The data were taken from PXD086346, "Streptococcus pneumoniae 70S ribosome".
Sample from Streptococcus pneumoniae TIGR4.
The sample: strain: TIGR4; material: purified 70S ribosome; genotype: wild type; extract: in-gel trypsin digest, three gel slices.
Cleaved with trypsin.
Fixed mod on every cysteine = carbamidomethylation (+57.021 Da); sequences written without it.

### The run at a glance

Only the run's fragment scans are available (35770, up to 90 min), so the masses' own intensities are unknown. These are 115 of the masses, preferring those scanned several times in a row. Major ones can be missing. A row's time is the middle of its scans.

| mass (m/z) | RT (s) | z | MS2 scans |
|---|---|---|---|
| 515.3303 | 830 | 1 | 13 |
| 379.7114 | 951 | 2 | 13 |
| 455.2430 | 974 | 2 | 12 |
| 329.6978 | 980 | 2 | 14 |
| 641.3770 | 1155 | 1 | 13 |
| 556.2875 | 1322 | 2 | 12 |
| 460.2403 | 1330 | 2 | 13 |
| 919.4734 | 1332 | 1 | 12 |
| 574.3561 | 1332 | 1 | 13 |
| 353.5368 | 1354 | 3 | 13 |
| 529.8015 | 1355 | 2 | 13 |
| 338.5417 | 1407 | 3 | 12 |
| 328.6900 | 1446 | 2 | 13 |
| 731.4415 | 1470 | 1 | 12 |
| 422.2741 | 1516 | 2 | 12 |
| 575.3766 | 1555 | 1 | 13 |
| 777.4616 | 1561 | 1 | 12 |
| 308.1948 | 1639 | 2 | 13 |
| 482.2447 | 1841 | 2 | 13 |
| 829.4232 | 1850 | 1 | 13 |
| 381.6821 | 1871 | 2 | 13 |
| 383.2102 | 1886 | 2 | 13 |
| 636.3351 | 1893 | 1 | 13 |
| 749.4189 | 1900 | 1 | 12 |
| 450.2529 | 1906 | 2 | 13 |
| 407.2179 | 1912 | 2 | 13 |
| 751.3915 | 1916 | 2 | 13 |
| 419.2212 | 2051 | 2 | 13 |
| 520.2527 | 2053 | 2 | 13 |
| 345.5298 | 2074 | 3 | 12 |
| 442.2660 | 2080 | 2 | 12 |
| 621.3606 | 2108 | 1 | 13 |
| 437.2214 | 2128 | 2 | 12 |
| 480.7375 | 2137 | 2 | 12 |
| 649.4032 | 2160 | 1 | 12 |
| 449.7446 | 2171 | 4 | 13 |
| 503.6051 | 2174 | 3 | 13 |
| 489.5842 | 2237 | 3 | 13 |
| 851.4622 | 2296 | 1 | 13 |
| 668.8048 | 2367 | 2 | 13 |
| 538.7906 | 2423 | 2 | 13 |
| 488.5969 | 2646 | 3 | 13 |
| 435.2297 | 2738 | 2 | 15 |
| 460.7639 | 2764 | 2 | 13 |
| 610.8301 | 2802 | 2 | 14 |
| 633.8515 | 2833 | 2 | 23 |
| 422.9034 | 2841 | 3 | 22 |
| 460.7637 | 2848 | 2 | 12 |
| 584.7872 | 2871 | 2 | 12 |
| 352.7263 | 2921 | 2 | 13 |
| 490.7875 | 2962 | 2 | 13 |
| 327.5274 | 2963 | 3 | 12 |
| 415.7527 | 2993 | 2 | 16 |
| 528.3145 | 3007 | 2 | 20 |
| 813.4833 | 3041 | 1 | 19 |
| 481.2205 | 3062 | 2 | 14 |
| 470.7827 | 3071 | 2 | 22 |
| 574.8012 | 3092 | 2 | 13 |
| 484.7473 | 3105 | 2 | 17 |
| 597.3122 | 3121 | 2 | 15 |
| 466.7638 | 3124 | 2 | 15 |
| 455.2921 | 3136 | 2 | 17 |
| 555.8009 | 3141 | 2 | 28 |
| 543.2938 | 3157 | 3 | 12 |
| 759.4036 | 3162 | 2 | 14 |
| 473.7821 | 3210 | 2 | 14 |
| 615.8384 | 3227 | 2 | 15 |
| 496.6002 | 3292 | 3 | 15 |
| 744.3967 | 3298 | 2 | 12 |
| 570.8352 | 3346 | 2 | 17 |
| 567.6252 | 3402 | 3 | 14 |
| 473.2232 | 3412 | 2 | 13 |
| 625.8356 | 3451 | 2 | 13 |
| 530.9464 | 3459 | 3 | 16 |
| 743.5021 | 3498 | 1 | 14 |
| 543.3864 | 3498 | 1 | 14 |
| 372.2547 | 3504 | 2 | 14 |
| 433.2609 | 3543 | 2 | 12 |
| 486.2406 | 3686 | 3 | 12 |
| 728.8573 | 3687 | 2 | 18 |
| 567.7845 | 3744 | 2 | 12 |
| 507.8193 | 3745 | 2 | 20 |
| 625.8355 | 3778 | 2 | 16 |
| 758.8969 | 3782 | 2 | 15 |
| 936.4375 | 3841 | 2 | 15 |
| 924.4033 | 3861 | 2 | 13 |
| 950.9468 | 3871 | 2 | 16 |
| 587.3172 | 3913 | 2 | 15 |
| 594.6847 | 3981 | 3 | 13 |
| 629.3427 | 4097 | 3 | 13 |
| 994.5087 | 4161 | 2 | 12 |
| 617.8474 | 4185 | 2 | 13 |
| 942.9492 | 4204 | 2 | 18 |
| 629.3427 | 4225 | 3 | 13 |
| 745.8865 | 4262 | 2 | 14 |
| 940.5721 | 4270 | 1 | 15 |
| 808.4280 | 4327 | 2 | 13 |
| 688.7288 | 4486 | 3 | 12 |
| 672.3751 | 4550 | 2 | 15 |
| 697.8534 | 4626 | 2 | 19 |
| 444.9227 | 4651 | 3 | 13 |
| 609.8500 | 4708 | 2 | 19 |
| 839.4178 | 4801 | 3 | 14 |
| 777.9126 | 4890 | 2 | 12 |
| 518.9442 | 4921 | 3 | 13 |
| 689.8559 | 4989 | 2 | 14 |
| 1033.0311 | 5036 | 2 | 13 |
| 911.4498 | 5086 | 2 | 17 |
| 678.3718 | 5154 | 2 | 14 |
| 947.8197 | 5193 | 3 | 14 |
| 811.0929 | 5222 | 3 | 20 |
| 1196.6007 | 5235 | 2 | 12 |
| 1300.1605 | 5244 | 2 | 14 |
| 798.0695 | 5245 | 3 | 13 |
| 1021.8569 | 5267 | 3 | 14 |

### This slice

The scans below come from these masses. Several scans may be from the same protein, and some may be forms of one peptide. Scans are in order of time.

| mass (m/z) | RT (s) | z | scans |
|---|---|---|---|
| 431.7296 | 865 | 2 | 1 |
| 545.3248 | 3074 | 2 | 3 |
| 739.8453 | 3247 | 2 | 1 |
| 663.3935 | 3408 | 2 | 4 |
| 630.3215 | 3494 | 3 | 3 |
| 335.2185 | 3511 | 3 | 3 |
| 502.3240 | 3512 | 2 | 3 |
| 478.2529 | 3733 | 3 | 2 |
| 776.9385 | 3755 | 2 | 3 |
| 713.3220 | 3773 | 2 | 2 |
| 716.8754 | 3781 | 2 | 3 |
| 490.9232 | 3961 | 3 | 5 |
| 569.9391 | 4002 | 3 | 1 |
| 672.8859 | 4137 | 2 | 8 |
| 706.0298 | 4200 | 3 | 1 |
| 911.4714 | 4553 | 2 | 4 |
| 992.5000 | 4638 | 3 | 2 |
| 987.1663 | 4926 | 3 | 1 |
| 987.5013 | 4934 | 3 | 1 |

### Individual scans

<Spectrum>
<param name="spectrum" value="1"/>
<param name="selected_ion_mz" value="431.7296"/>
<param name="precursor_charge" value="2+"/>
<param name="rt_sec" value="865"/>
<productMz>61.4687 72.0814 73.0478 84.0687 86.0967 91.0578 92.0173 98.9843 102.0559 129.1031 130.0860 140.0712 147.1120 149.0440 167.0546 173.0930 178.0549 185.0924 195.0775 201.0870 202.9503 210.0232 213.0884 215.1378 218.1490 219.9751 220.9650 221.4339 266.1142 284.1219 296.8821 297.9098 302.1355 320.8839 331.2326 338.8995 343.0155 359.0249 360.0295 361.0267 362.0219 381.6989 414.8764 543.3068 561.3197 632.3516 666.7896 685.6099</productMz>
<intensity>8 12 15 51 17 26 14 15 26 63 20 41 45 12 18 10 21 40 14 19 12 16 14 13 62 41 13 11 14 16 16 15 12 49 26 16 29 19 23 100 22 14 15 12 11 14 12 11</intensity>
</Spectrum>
Peptide call: ETAETLAK
Assignment confidence: very high, 99%
Not ruled out: n/a
Source protein: Penicillin-binding protein 2x (pbpX, P14677)
Peak assignments: 86.10 imm L/I, 102.06 a1, 129.10 y1-H2O, 130.09 y1-NH3, 147.11 y1, 213.09 b2-H2O, 218.15 y2, 284.12 b3-H2O, 302.14 b3, 331.23 y3, 543.31 y5-H2O, 561.32 y5, 632.35 y6

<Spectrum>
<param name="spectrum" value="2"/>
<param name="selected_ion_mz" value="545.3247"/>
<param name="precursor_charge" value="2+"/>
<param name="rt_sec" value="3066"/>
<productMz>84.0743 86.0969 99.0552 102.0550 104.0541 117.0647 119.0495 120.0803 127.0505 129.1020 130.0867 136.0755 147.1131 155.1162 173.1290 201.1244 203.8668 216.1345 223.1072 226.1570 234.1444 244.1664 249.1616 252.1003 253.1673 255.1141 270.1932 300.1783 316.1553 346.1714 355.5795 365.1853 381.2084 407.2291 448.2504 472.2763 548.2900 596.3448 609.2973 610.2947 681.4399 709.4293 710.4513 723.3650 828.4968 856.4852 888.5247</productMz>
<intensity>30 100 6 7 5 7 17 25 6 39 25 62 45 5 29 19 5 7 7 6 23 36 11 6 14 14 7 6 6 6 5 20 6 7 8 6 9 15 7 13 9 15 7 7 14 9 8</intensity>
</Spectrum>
Peptide call: LRPQTLFSK
Assignment confidence: very high, 99%
Not ruled out: n/a
Source protein: UDP-N-acetylglucosamine--N-acetylmuramyl-(pentapeptide) pyrophosphoryl-undecaprenol N-acetylglucosamine transferase (murG, P0CB60)
Peak assignments: 86.10 imm L/I, 120.08 imm F, 129.10 y1-H2O, 130.09 y1-NH3, 147.11 y1, 216.13 y2-H2O, 234.14 y2, 253.17 b2-NH3, 270.19 b2, 381.21 y3, 472.28 b8++, 596.34 b5, 681.44 a6, 709.43 b6

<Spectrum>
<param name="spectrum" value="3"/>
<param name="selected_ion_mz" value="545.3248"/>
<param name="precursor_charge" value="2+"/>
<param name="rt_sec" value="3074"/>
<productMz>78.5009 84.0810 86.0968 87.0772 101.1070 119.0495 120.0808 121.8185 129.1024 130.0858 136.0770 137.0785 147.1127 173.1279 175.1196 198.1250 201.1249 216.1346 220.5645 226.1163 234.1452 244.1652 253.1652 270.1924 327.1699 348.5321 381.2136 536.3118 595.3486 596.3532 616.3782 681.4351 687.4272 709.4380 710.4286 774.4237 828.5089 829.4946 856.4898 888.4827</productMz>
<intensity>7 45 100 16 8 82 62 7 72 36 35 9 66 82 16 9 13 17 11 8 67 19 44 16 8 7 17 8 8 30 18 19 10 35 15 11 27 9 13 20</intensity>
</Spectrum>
Same precursor as scan 2 and at about the same time. The peaks in common include that scan's b2, b5, b6, y1, y2 and y3.
Peptide call: LRPQTLFSK
Assignment confidence: very high, 99%
Not ruled out: n/a
Source protein: UDP-N-acetylglucosamine--N-acetylmuramyl-(pentapeptide) pyrophosphoryl-undecaprenol N-acetylglucosamine transferase (murG, P0CB60)
Peak assignments: 84.08 imm K-NH3, 86.10 imm L/I, 101.11 imm K, 120.08 imm F, 129.10 y1-H2O, 130.09 y1-NH3, 147.11 y1, 216.13 y2-H2O, 234.15 y2, 253.17 b2-NH3, 270.19 b2, 381.21 y3, 595.35 y5, 596.35 b5, 709.44 b6

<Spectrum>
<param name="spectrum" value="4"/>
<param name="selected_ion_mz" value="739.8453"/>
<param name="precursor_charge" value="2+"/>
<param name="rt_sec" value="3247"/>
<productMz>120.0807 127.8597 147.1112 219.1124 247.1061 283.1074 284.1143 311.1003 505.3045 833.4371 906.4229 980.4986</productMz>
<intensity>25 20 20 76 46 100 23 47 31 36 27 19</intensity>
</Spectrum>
Peptide call: M[+15.9949]YSTFEQASSLAK
Assignment confidence: high, 90%
Not ruled out: n/a
Source protein: UDP-N-acetylglucosamine--N-acetylmuramyl-(pentapeptide) pyrophosphoryl-undecaprenol N-acetylglucosamine transferase (murG, P0CB60)
Peak assignments: 120.08 imm F, 147.11 y1, 247.11 b2-CH4SO, 283.11 a2, 311.10 b2, 505.30 y5, 833.44 y8, 980.50 y9

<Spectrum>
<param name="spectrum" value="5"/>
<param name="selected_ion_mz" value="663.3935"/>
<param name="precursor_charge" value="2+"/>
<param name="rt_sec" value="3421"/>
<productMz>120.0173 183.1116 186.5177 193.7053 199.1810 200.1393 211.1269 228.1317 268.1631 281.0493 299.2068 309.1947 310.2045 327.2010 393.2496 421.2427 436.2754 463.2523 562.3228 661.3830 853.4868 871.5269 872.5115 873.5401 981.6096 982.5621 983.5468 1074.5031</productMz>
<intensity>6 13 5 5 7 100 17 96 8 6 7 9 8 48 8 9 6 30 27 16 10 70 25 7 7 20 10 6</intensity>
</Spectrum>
Peptide call: NLVQPIVVGTGTK
Assignment confidence: low, 50%
Not ruled out: NIVQPIVVGTGTK, low, 50%
The sequence fits with Ile and with Leu.
Source protein: Penicillin-binding protein 2x (pbpX, P14677)
Peak assignments, taking the likeliest candidate: 200.14 a2, 228.13 b2, 299.21 a3, 309.19 b3-H2O, 327.20 b3, 463.25 y5, 562.32 y6, 661.38 y7, 871.53 y9, 982.56 y10-NH3

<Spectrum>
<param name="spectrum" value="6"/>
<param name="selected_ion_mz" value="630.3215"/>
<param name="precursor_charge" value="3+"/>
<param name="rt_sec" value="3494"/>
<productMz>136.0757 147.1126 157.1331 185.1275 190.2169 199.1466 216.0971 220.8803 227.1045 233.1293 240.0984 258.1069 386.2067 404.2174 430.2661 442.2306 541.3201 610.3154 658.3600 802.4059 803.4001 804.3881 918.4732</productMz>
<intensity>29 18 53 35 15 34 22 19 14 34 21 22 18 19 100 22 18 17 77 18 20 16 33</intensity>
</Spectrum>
Peptide call: ALEQVSQQSPYPMPSVK
Assignment confidence: high, 90%
Not ruled out: n/a
Source protein: Penicillin-binding protein 2x (pbpX, P14677)
Peak assignments: 136.08 imm Y, 147.11 y1, 157.13 a2, 185.13 b2, 216.10 SQ internal, 240.10 EQ-H2O internal, 258.11 EQ internal, 430.27 y4, 442.23 b4, 610.32 b6-H2O, 658.36 y6, 804.39 y7-NH3, 918.47 y8

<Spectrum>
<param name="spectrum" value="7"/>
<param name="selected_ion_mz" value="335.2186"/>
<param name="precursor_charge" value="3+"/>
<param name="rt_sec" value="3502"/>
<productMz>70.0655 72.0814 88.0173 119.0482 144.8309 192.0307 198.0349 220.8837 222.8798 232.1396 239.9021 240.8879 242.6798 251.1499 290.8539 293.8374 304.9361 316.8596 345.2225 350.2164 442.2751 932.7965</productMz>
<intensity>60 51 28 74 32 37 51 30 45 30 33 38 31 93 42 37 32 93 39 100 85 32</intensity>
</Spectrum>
Peptide call: LHVIVPLGR
Assignment confidence: very high, 99%
Not ruled out: n/a
Source protein: UDP-N-acetylglucosamine--N-acetylmuramyl-(pentapeptide) pyrophosphoryl-undecaprenol N-acetylglucosamine transferase (murG, P0CB60)
Peak assignments: 70.07 imm P, 72.08 imm V, 232.14 y2, 251.15 b2, 345.22 y3, 350.22 b3, 442.28 y4

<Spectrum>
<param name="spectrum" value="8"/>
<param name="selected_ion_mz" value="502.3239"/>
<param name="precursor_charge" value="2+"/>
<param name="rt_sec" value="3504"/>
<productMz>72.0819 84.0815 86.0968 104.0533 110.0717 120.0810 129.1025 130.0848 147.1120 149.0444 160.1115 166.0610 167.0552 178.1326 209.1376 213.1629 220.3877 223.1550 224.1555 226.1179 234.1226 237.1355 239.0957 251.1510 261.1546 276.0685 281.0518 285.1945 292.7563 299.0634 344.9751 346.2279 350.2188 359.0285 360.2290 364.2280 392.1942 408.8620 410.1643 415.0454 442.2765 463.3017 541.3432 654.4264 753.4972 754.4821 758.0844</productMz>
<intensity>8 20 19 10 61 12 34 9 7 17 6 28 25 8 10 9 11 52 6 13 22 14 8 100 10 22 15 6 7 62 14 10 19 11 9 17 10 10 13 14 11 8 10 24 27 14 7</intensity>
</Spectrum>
The same neutral mass as scan 7, at another charge and at about the same time. Shared peaks include scan 7's b2, b3 and y4.
Peptide call: LHVIVPLGR
Assignment confidence: very high, 99%
Not ruled out: n/a
Source protein: UDP-N-acetylglucosamine--N-acetylmuramyl-(pentapeptide) pyrophosphoryl-undecaprenol N-acetylglucosamine transferase (murG, P0CB60)
Peak assignments: 72.08 imm V, 86.10 imm L/I, 110.07 imm H, 223.16 a2, 251.15 b2, 350.22 b3, 442.28 y4, 463.30 b4, 541.34 y5, 654.43 y6, 753.50 y7

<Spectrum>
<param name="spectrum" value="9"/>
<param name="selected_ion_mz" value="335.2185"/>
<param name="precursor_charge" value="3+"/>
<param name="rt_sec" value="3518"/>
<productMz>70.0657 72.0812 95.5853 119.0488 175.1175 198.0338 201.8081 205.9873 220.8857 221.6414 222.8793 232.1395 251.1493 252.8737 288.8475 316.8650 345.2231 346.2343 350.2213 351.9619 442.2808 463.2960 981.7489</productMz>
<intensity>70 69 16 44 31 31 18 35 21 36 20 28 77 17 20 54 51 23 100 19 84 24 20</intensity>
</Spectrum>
Same precursor as scan 7 and at about the same time. Recurring here: scan 7's b2, b3, y2, y3 and y4.
Peptide call: LHVIVPLGR
Assignment confidence: very high, 99%
Not ruled out: n/a
Source protein: UDP-N-acetylglucosamine--N-acetylmuramyl-(pentapeptide) pyrophosphoryl-undecaprenol N-acetylglucosamine transferase (murG, P0CB60)
Peak assignments: 70.07 imm P, 72.08 imm V, 175.12 y1, 221.64 y4++, 232.14 y2, 251.15 b2, 345.22 y3, 350.22 b3, 442.28 y4, 463.30 b4

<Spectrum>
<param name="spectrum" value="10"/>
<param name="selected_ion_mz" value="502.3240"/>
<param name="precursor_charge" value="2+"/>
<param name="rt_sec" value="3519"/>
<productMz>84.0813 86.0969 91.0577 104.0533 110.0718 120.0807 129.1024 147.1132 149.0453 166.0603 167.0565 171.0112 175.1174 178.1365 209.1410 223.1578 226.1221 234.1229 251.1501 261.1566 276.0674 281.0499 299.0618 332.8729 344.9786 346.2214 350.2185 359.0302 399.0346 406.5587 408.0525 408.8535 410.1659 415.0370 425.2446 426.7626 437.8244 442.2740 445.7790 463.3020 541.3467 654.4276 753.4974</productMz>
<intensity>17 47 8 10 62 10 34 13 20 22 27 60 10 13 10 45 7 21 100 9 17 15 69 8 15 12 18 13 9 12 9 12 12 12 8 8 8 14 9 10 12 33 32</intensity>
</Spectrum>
The same precursor as scan 8 and at about the same time. The peaks in common include scan 8's b2, b3, b4, y4, y5, y6 and y7.
Peptide call: LHVIVPLGR
Assignment confidence: very high, 99%
Not ruled out: n/a
Source protein: UDP-N-acetylglucosamine--N-acetylmuramyl-(pentapeptide) pyrophosphoryl-undecaprenol N-acetylglucosamine transferase (murG, P0CB60)
Peak assignments: 86.10 imm L/I, 110.07 imm H, 175.12 y1, 223.16 a2, 251.15 b2, 350.22 b3, 425.24 y4-NH3, 442.27 y4, 445.78 y8++, 463.30 b4, 541.35 y5, 654.43 y6, 753.50 y7

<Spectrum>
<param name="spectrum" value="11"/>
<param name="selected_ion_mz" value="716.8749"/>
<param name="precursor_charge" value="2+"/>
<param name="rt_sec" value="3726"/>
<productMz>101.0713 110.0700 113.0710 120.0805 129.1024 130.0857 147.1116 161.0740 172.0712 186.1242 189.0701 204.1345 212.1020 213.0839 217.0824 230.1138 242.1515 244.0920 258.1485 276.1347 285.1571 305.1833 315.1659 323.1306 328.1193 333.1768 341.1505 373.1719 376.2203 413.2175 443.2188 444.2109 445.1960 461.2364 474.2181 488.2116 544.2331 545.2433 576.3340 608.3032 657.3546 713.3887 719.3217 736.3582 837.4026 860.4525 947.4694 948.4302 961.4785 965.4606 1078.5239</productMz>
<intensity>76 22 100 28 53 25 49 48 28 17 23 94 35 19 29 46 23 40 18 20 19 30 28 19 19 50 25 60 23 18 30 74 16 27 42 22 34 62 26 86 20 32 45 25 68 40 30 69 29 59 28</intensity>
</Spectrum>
Peptide call: SGLDVTFHSIATGK
Assignment confidence: very high, 99%
Not ruled out: n/a
Source protein: UDP-N-acetylglucosamine--N-acetylmuramyl-(pentapeptide) pyrophosphoryl-undecaprenol N-acetylglucosamine transferase (murG, P0CB60)
Peak assignments: 110.07 imm H, 120.08 imm F, 129.10 y1-H2O, 130.09 y1-NH3, 147.11 y1, 186.12 y2-H2O, 204.13 y2, 212.10 ATG-H2O internal, 230.11 ATG internal, 258.15 b3, 305.18 y3, 373.17 b4, 376.22 y4, 576.33 y6, 713.39 y7, 860.45 y8

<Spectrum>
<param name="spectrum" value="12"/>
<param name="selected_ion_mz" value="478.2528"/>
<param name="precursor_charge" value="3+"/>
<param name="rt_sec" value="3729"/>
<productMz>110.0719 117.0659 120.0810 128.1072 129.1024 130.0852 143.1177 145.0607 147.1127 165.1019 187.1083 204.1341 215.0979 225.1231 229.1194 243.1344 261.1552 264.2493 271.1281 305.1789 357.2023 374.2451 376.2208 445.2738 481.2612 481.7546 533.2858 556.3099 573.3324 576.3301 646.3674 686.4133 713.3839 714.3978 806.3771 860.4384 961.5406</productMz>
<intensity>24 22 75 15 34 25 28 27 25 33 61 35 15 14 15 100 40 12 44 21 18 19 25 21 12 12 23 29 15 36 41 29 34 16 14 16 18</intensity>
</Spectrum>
Same neutral mass as scan 11, in a different charge state and at about the same time. Recurring here: that scan's y1, y2, y3, y4, y6 and y7.
Peptide call: SGLDVTFHSIATGK
Assignment confidence: very high, 99%
Not ruled out: n/a
Source protein: UDP-N-acetylglucosamine--N-acetylmuramyl-(pentapeptide) pyrophosphoryl-undecaprenol N-acetylglucosamine transferase (murG, P0CB60)
Peak assignments: 110.07 imm H, 117.07 a2, 120.08 imm F, 129.10 y1-H2O, 130.09 y1-NH3, 145.06 b2, 147.11 y1, 187.11 y2-NH3, 204.13 y2, 229.12 LD internal, 305.18 y3, 357.20 y7++, 376.22 y4, 481.26 y9++, 576.33 y6, 713.38 y7

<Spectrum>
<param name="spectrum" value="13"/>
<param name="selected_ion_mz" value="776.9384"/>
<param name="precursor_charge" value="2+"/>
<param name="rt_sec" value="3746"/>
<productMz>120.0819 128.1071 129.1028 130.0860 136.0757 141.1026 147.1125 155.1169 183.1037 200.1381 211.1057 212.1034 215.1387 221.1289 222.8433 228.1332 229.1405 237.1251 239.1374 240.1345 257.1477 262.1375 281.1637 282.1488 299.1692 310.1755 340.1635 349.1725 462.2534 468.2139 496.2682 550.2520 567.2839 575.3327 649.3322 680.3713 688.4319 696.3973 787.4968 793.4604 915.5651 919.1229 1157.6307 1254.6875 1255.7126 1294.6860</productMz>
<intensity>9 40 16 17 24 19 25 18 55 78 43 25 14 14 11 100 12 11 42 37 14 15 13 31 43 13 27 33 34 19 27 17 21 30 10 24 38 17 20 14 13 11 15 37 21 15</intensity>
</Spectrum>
Peptide call: NLAPNQQVLILSDK
Assignment confidence: very low, 35%
Not ruled out: NLAPNQQVILLSDK, very low, 30%; NLAPNQQVLLLSDK, very low, 30%
The sequence fits with Ile and with Leu.
Source protein: Penicillin-binding protein 2x (pbpX, P14677)
Peak assignments, taking the likeliest candidate: 129.10 y1-H2O, 130.09 y1-NH3, 147.11 y1, 200.14 a2, 211.11 b2-NH3, 212.10 PN internal, 228.13 b2, 262.14 y2, 281.16 b3-H2O, 282.15 b3-NH3, 299.17 b3, 349.17 y3, 462.25 y4, 567.28 PNQQV internal, 575.33 y5, 680.37 PNQQVL internal, 688.43 y6, 787.50 y7, 915.57 y8, 1157.63 y10, 1254.69 y11

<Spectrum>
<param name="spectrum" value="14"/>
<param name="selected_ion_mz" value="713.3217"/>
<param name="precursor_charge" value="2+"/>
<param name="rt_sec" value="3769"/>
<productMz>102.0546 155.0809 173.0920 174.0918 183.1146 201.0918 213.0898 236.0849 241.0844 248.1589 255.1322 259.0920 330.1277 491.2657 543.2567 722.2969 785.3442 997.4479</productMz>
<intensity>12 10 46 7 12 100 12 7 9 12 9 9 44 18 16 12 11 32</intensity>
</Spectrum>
Peptide call: AEEVPDMYGWTK
Assignment confidence: high, 90%
Not ruled out: n/a
Source protein: Penicillin-binding protein 2x (pbpX, P14677)
Peak assignments: 102.05 imm E, 173.09 a2, 248.16 y2, 259.09 EE internal, 330.13 b3, 491.27 y4, 997.45 y8

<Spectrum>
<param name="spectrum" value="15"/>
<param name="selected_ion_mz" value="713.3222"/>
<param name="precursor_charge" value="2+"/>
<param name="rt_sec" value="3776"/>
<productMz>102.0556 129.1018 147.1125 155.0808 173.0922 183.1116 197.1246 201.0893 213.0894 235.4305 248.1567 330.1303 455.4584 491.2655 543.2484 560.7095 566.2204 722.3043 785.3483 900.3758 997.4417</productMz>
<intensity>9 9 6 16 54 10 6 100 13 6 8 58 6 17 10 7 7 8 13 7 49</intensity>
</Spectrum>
Same precursor as scan 14 and at about the same time. Recurring here: scan 14's b3, y2, y4 and y8.
Peptide call: AEEVPDMYGWTK
Assignment confidence: very high, 99%
Not ruled out: n/a
Source protein: Penicillin-binding protein 2x (pbpX, P14677)
Peak assignments: 102.06 imm E, 129.10 y1-H2O, 147.11 y1, 173.09 a2, 201.09 b2, 248.16 y2, 330.13 b3, 491.27 y4, 900.38 y7, 997.44 y8

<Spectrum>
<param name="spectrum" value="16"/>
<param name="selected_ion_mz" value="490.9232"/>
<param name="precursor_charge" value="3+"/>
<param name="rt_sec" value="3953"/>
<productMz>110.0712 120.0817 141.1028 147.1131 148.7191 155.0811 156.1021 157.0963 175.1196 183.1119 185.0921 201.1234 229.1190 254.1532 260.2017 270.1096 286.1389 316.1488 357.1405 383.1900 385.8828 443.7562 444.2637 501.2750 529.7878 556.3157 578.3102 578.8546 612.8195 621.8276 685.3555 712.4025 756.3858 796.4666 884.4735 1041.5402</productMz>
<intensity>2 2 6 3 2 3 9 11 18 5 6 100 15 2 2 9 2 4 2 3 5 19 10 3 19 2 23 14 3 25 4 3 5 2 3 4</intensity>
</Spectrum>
Peptide call: DISPGDLAEELRR
Assignment confidence: very high, 99%
Not ruled out: n/a
Source protein: Penicillin-binding protein 2x (pbpX, P14677)
Peak assignments: 155.08 PG internal, 157.10 SP-CO internal, 175.12 y1, 185.09 SP internal, 201.12 a2, 229.12 b2, 270.11 PGD internal, 286.14 GDL internal, 316.15 b3, 357.14 SPGD internal, 443.76 y7++, 501.28 y8++, 529.79 y9++, 556.32 y4-NH3, 578.31 y10++, 612.82 y11-H2O++, 621.83 y11++, 685.36 y5-NH3, 1041.54 y9-NH3

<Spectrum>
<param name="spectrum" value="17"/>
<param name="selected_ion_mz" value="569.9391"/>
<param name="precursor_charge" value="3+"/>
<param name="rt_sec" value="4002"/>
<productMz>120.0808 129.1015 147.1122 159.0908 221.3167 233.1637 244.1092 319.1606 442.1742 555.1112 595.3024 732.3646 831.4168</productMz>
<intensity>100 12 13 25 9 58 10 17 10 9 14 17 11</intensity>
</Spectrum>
Peptide call: FIEDGWEVHYIGDK
Assignment confidence: high, 90%
Not ruled out: n/a
Source protein: UDP-N-acetylglucosamine--N-acetylmuramyl-(pentapeptide) pyrophosphoryl-undecaprenol N-acetylglucosamine transferase (murG, P0CB60)
Peak assignments: 120.08 imm F, 129.10 y1-H2O, 147.11 y1, 159.09 imm W, 233.16 a2, 244.11 GW internal, 319.16 y3, 595.30 y5, 732.36 y6

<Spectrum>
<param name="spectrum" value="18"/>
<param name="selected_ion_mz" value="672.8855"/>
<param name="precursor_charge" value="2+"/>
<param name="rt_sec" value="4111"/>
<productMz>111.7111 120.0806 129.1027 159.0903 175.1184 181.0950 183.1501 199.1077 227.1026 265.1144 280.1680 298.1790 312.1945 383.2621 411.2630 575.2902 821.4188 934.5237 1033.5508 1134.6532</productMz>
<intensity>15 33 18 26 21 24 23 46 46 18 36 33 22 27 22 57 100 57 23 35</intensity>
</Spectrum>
Peptide call: LPTVLFVGGSAGAR
Assignment confidence: high, 90%
Not ruled out: n/a
Source protein: UDP-N-acetylglucosamine--N-acetylmuramyl-(pentapeptide) pyrophosphoryl-undecaprenol N-acetylglucosamine transferase (murG, P0CB60)
Peak assignments: 120.08 imm F, 175.12 y1, 183.15 a2, 199.11 PT internal, 280.17 PTV-H2O internal, 298.18 PTV internal, 312.19 b3, 411.26 b4, 575.29 y7, 821.42 y9, 934.52 y10

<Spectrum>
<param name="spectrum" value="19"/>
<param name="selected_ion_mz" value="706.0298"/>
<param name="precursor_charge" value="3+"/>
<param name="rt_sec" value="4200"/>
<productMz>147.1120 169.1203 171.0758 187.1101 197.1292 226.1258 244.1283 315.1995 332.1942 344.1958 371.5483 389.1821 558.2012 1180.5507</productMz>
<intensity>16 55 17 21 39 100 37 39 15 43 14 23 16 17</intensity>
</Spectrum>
Peptide call: VSGVPVFIHESDLSM[+15.9949]GLANK
Assignment confidence: high, 90%
Not ruled out: n/a
Source protein: UDP-N-acetylglucosamine--N-acetylmuramyl-(pentapeptide) pyrophosphoryl-undecaprenol N-acetylglucosamine transferase (murG, P0CB60)
Peak assignments: 147.11 y1, 187.11 b2, 244.13 b3, 332.19 y3, 344.20 PVF internal, 389.18 M[+15.9949]GLA internal, 1180.55 y11

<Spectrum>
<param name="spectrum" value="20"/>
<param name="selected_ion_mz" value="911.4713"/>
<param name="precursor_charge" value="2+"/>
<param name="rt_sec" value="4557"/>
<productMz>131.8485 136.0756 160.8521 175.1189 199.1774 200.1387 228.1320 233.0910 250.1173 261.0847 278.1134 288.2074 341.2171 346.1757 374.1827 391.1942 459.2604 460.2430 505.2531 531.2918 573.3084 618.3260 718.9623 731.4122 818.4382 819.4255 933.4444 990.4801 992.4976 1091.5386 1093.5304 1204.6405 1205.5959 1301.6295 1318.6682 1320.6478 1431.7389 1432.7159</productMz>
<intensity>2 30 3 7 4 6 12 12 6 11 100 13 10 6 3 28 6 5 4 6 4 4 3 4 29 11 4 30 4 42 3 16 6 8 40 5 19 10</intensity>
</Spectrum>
Peptide call: YNIINLTGDSSLNELR
Assignment confidence: very high, 99%
Not ruled out: n/a
Source protein: UDP-N-acetylglucosamine--N-acetylmuramyl-(pentapeptide) pyrophosphoryl-undecaprenol N-acetylglucosamine transferase (murG, P0CB60)
Peak assignments: 136.08 imm Y, 175.12 y1, 250.12 a2, 261.08 b2-NH3, 278.11 b2, 288.21 y2, 341.22 NII internal, 391.19 b3, 531.29 y4, 618.33 b5, 731.41 b6, 818.44 y7, 990.48 y9, 1091.54 b10, 1204.64 y11, 1301.63 y12-NH3, 1318.67 y12, 1431.74 y13

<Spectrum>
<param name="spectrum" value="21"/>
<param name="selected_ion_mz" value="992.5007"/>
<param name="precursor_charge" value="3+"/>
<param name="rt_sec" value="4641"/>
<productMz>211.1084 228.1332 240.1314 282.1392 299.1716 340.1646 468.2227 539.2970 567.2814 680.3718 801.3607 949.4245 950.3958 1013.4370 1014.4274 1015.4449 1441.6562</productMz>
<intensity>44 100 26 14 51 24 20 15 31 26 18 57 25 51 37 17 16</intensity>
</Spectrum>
Peptide call: NLAPNQQVLILSDKAEEVPDM[+15.9949]YGWTK
Assignment confidence: very low, 30%
Not ruled out: NLAPNQQVLLLSDKAEEVPDM[+15.9949]YGWTK, very low, 30%; none of these, low, 40%
The sequence fits with Ile and with Leu.
Source protein: Penicillin-binding protein 2x (pbpX, P14677), if the peptide is right
Peak assignments, taking the likeliest candidate: 211.11 b2-NH3, 228.13 b2, 282.14 b3-NH3, 299.17 b3, 340.16 PNQ internal, 468.22 PNQQ internal, 680.37 PNQQVL internal, 801.36 y6, 1013.44 y8, 1441.66 y12

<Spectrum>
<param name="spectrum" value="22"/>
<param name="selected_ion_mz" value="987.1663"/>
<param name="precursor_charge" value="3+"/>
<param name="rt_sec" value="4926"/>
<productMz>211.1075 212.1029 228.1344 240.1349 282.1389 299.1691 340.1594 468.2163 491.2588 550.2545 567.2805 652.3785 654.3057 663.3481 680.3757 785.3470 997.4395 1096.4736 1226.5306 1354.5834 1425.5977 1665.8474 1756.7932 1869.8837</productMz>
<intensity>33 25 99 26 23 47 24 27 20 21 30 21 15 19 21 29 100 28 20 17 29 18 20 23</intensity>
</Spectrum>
Peptide call: NLAPNQQVLILSDKAEEVPDMYGWTK
Assignment confidence: very low, 30%
Not ruled out: NLAPNQQVLLLSDKAEEVPDMYGWTK, very low, 30%; none of these, low, 40%
The sequence fits with Ile and with Leu.
Source protein: Penicillin-binding protein 2x (pbpX, P14677), if the peptide is right
Peak assignments, taking the likeliest candidate: 211.11 b2-NH3, 212.10 PN internal, 228.13 b2, 282.14 b3-NH3, 299.17 b3, 340.16 PNQ internal, 468.22 PNQQ internal, 491.26 y4, 997.44 y8, 1354.58 y11

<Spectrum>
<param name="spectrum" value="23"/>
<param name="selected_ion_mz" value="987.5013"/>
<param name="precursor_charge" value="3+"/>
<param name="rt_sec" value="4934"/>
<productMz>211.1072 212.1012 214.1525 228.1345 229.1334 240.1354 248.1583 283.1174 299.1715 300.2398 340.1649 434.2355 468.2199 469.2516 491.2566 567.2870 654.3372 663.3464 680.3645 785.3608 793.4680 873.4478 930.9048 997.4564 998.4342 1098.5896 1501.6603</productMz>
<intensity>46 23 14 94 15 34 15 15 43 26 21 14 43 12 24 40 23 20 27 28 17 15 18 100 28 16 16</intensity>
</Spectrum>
Peptide call: NLAPNQQVLILSDKAEEVPDMYGWTK at M+1
Assignment confidence: low, 45%
Not ruled out: NLAPNQQVLLLSDKAEEVPDMYGWTK at M+1, low, 45%
The sequence fits with Ile and with Leu.
Source protein: Penicillin-binding protein 2x (pbpX, P14677)
Peak assignments, taking the likeliest candidate: 211.11 b2-NH3, 212.10 PN internal, 228.13 b2, 248.16 y2, 299.17 b3, 434.24 y3, 468.22 PNQQ internal, 491.26 y4, 567.29 PNQQV internal, 654.34 y5, 785.36 y6, 997.46 y8

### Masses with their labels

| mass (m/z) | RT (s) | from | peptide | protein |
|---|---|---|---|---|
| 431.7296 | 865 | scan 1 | ETAETLAK | pbpX |
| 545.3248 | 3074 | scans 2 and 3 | LRPQTLFSK | murG |
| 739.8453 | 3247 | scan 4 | M[+15.9949]YSTFEQASSLAK | murG |
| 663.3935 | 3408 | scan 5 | NLVQPIVVGTGTK (I or L uncertain) | pbpX |
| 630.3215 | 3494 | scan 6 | ALEQVSQQSPYPMPSVK | pbpX |
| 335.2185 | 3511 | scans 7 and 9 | LHVIVPLGR | murG |
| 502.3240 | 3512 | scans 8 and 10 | LHVIVPLGR | murG |
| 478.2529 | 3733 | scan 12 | SGLDVTFHSIATGK | murG |
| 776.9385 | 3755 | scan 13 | NLAPNQQVLILSDK (I or L uncertain) | pbpX |
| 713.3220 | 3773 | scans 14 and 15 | AEEVPDMYGWTK | pbpX |
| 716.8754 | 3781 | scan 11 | SGLDVTFHSIATGK | murG |
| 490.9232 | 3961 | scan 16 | DISPGDLAEELRR | pbpX |
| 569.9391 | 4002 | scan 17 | FIEDGWEVHYIGDK | murG |
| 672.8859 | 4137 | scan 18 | LPTVLFVGGSAGAR | murG |
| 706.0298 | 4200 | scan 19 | VSGVPVFIHESDLSM[+15.9949]GLANK | murG |
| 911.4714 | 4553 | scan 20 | YNIINLTGDSSLNELR | murG |
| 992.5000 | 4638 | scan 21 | NLAPNQQVLILSDKAEEVPDM[+15.9949]YGWTK (only a guess) | pbpX, if the peptide is right |
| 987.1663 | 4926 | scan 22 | NLAPNQQVLILSDKAEEVPDMYGWTK (only a guess) | pbpX, if the peptide is right |
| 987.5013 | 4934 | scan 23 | NLAPNQQVLILSDKAEEVPDMYGWTK at M+1 (I or L uncertain) | pbpX |

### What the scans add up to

- Scans 1, 5, 6, 13, 14, 15, 16 and 23: 7 peptides of Penicillin-binding protein 2x (pbpX, P14677). These scans cover residues 626-668 and 679-712 of its 750 residues. Scans 21 and 22 may belong here too.
- Scans 2, 3, 4, 7, 8, 9, 10, 11, 12, 17, 18, 19 and 20: 8 peptides of UDP-N-acetylglucosamine--N-acetylmuramyl-(pentapeptide) pyrophosphoryl-undecaprenol N-acetylglucosamine transferase (murG, P0CB60). These scans cover residues 25-38, 49-62, 92-100, 114-133, 142-154, 186-199, 216-231 and 272-280 of its 352 residues.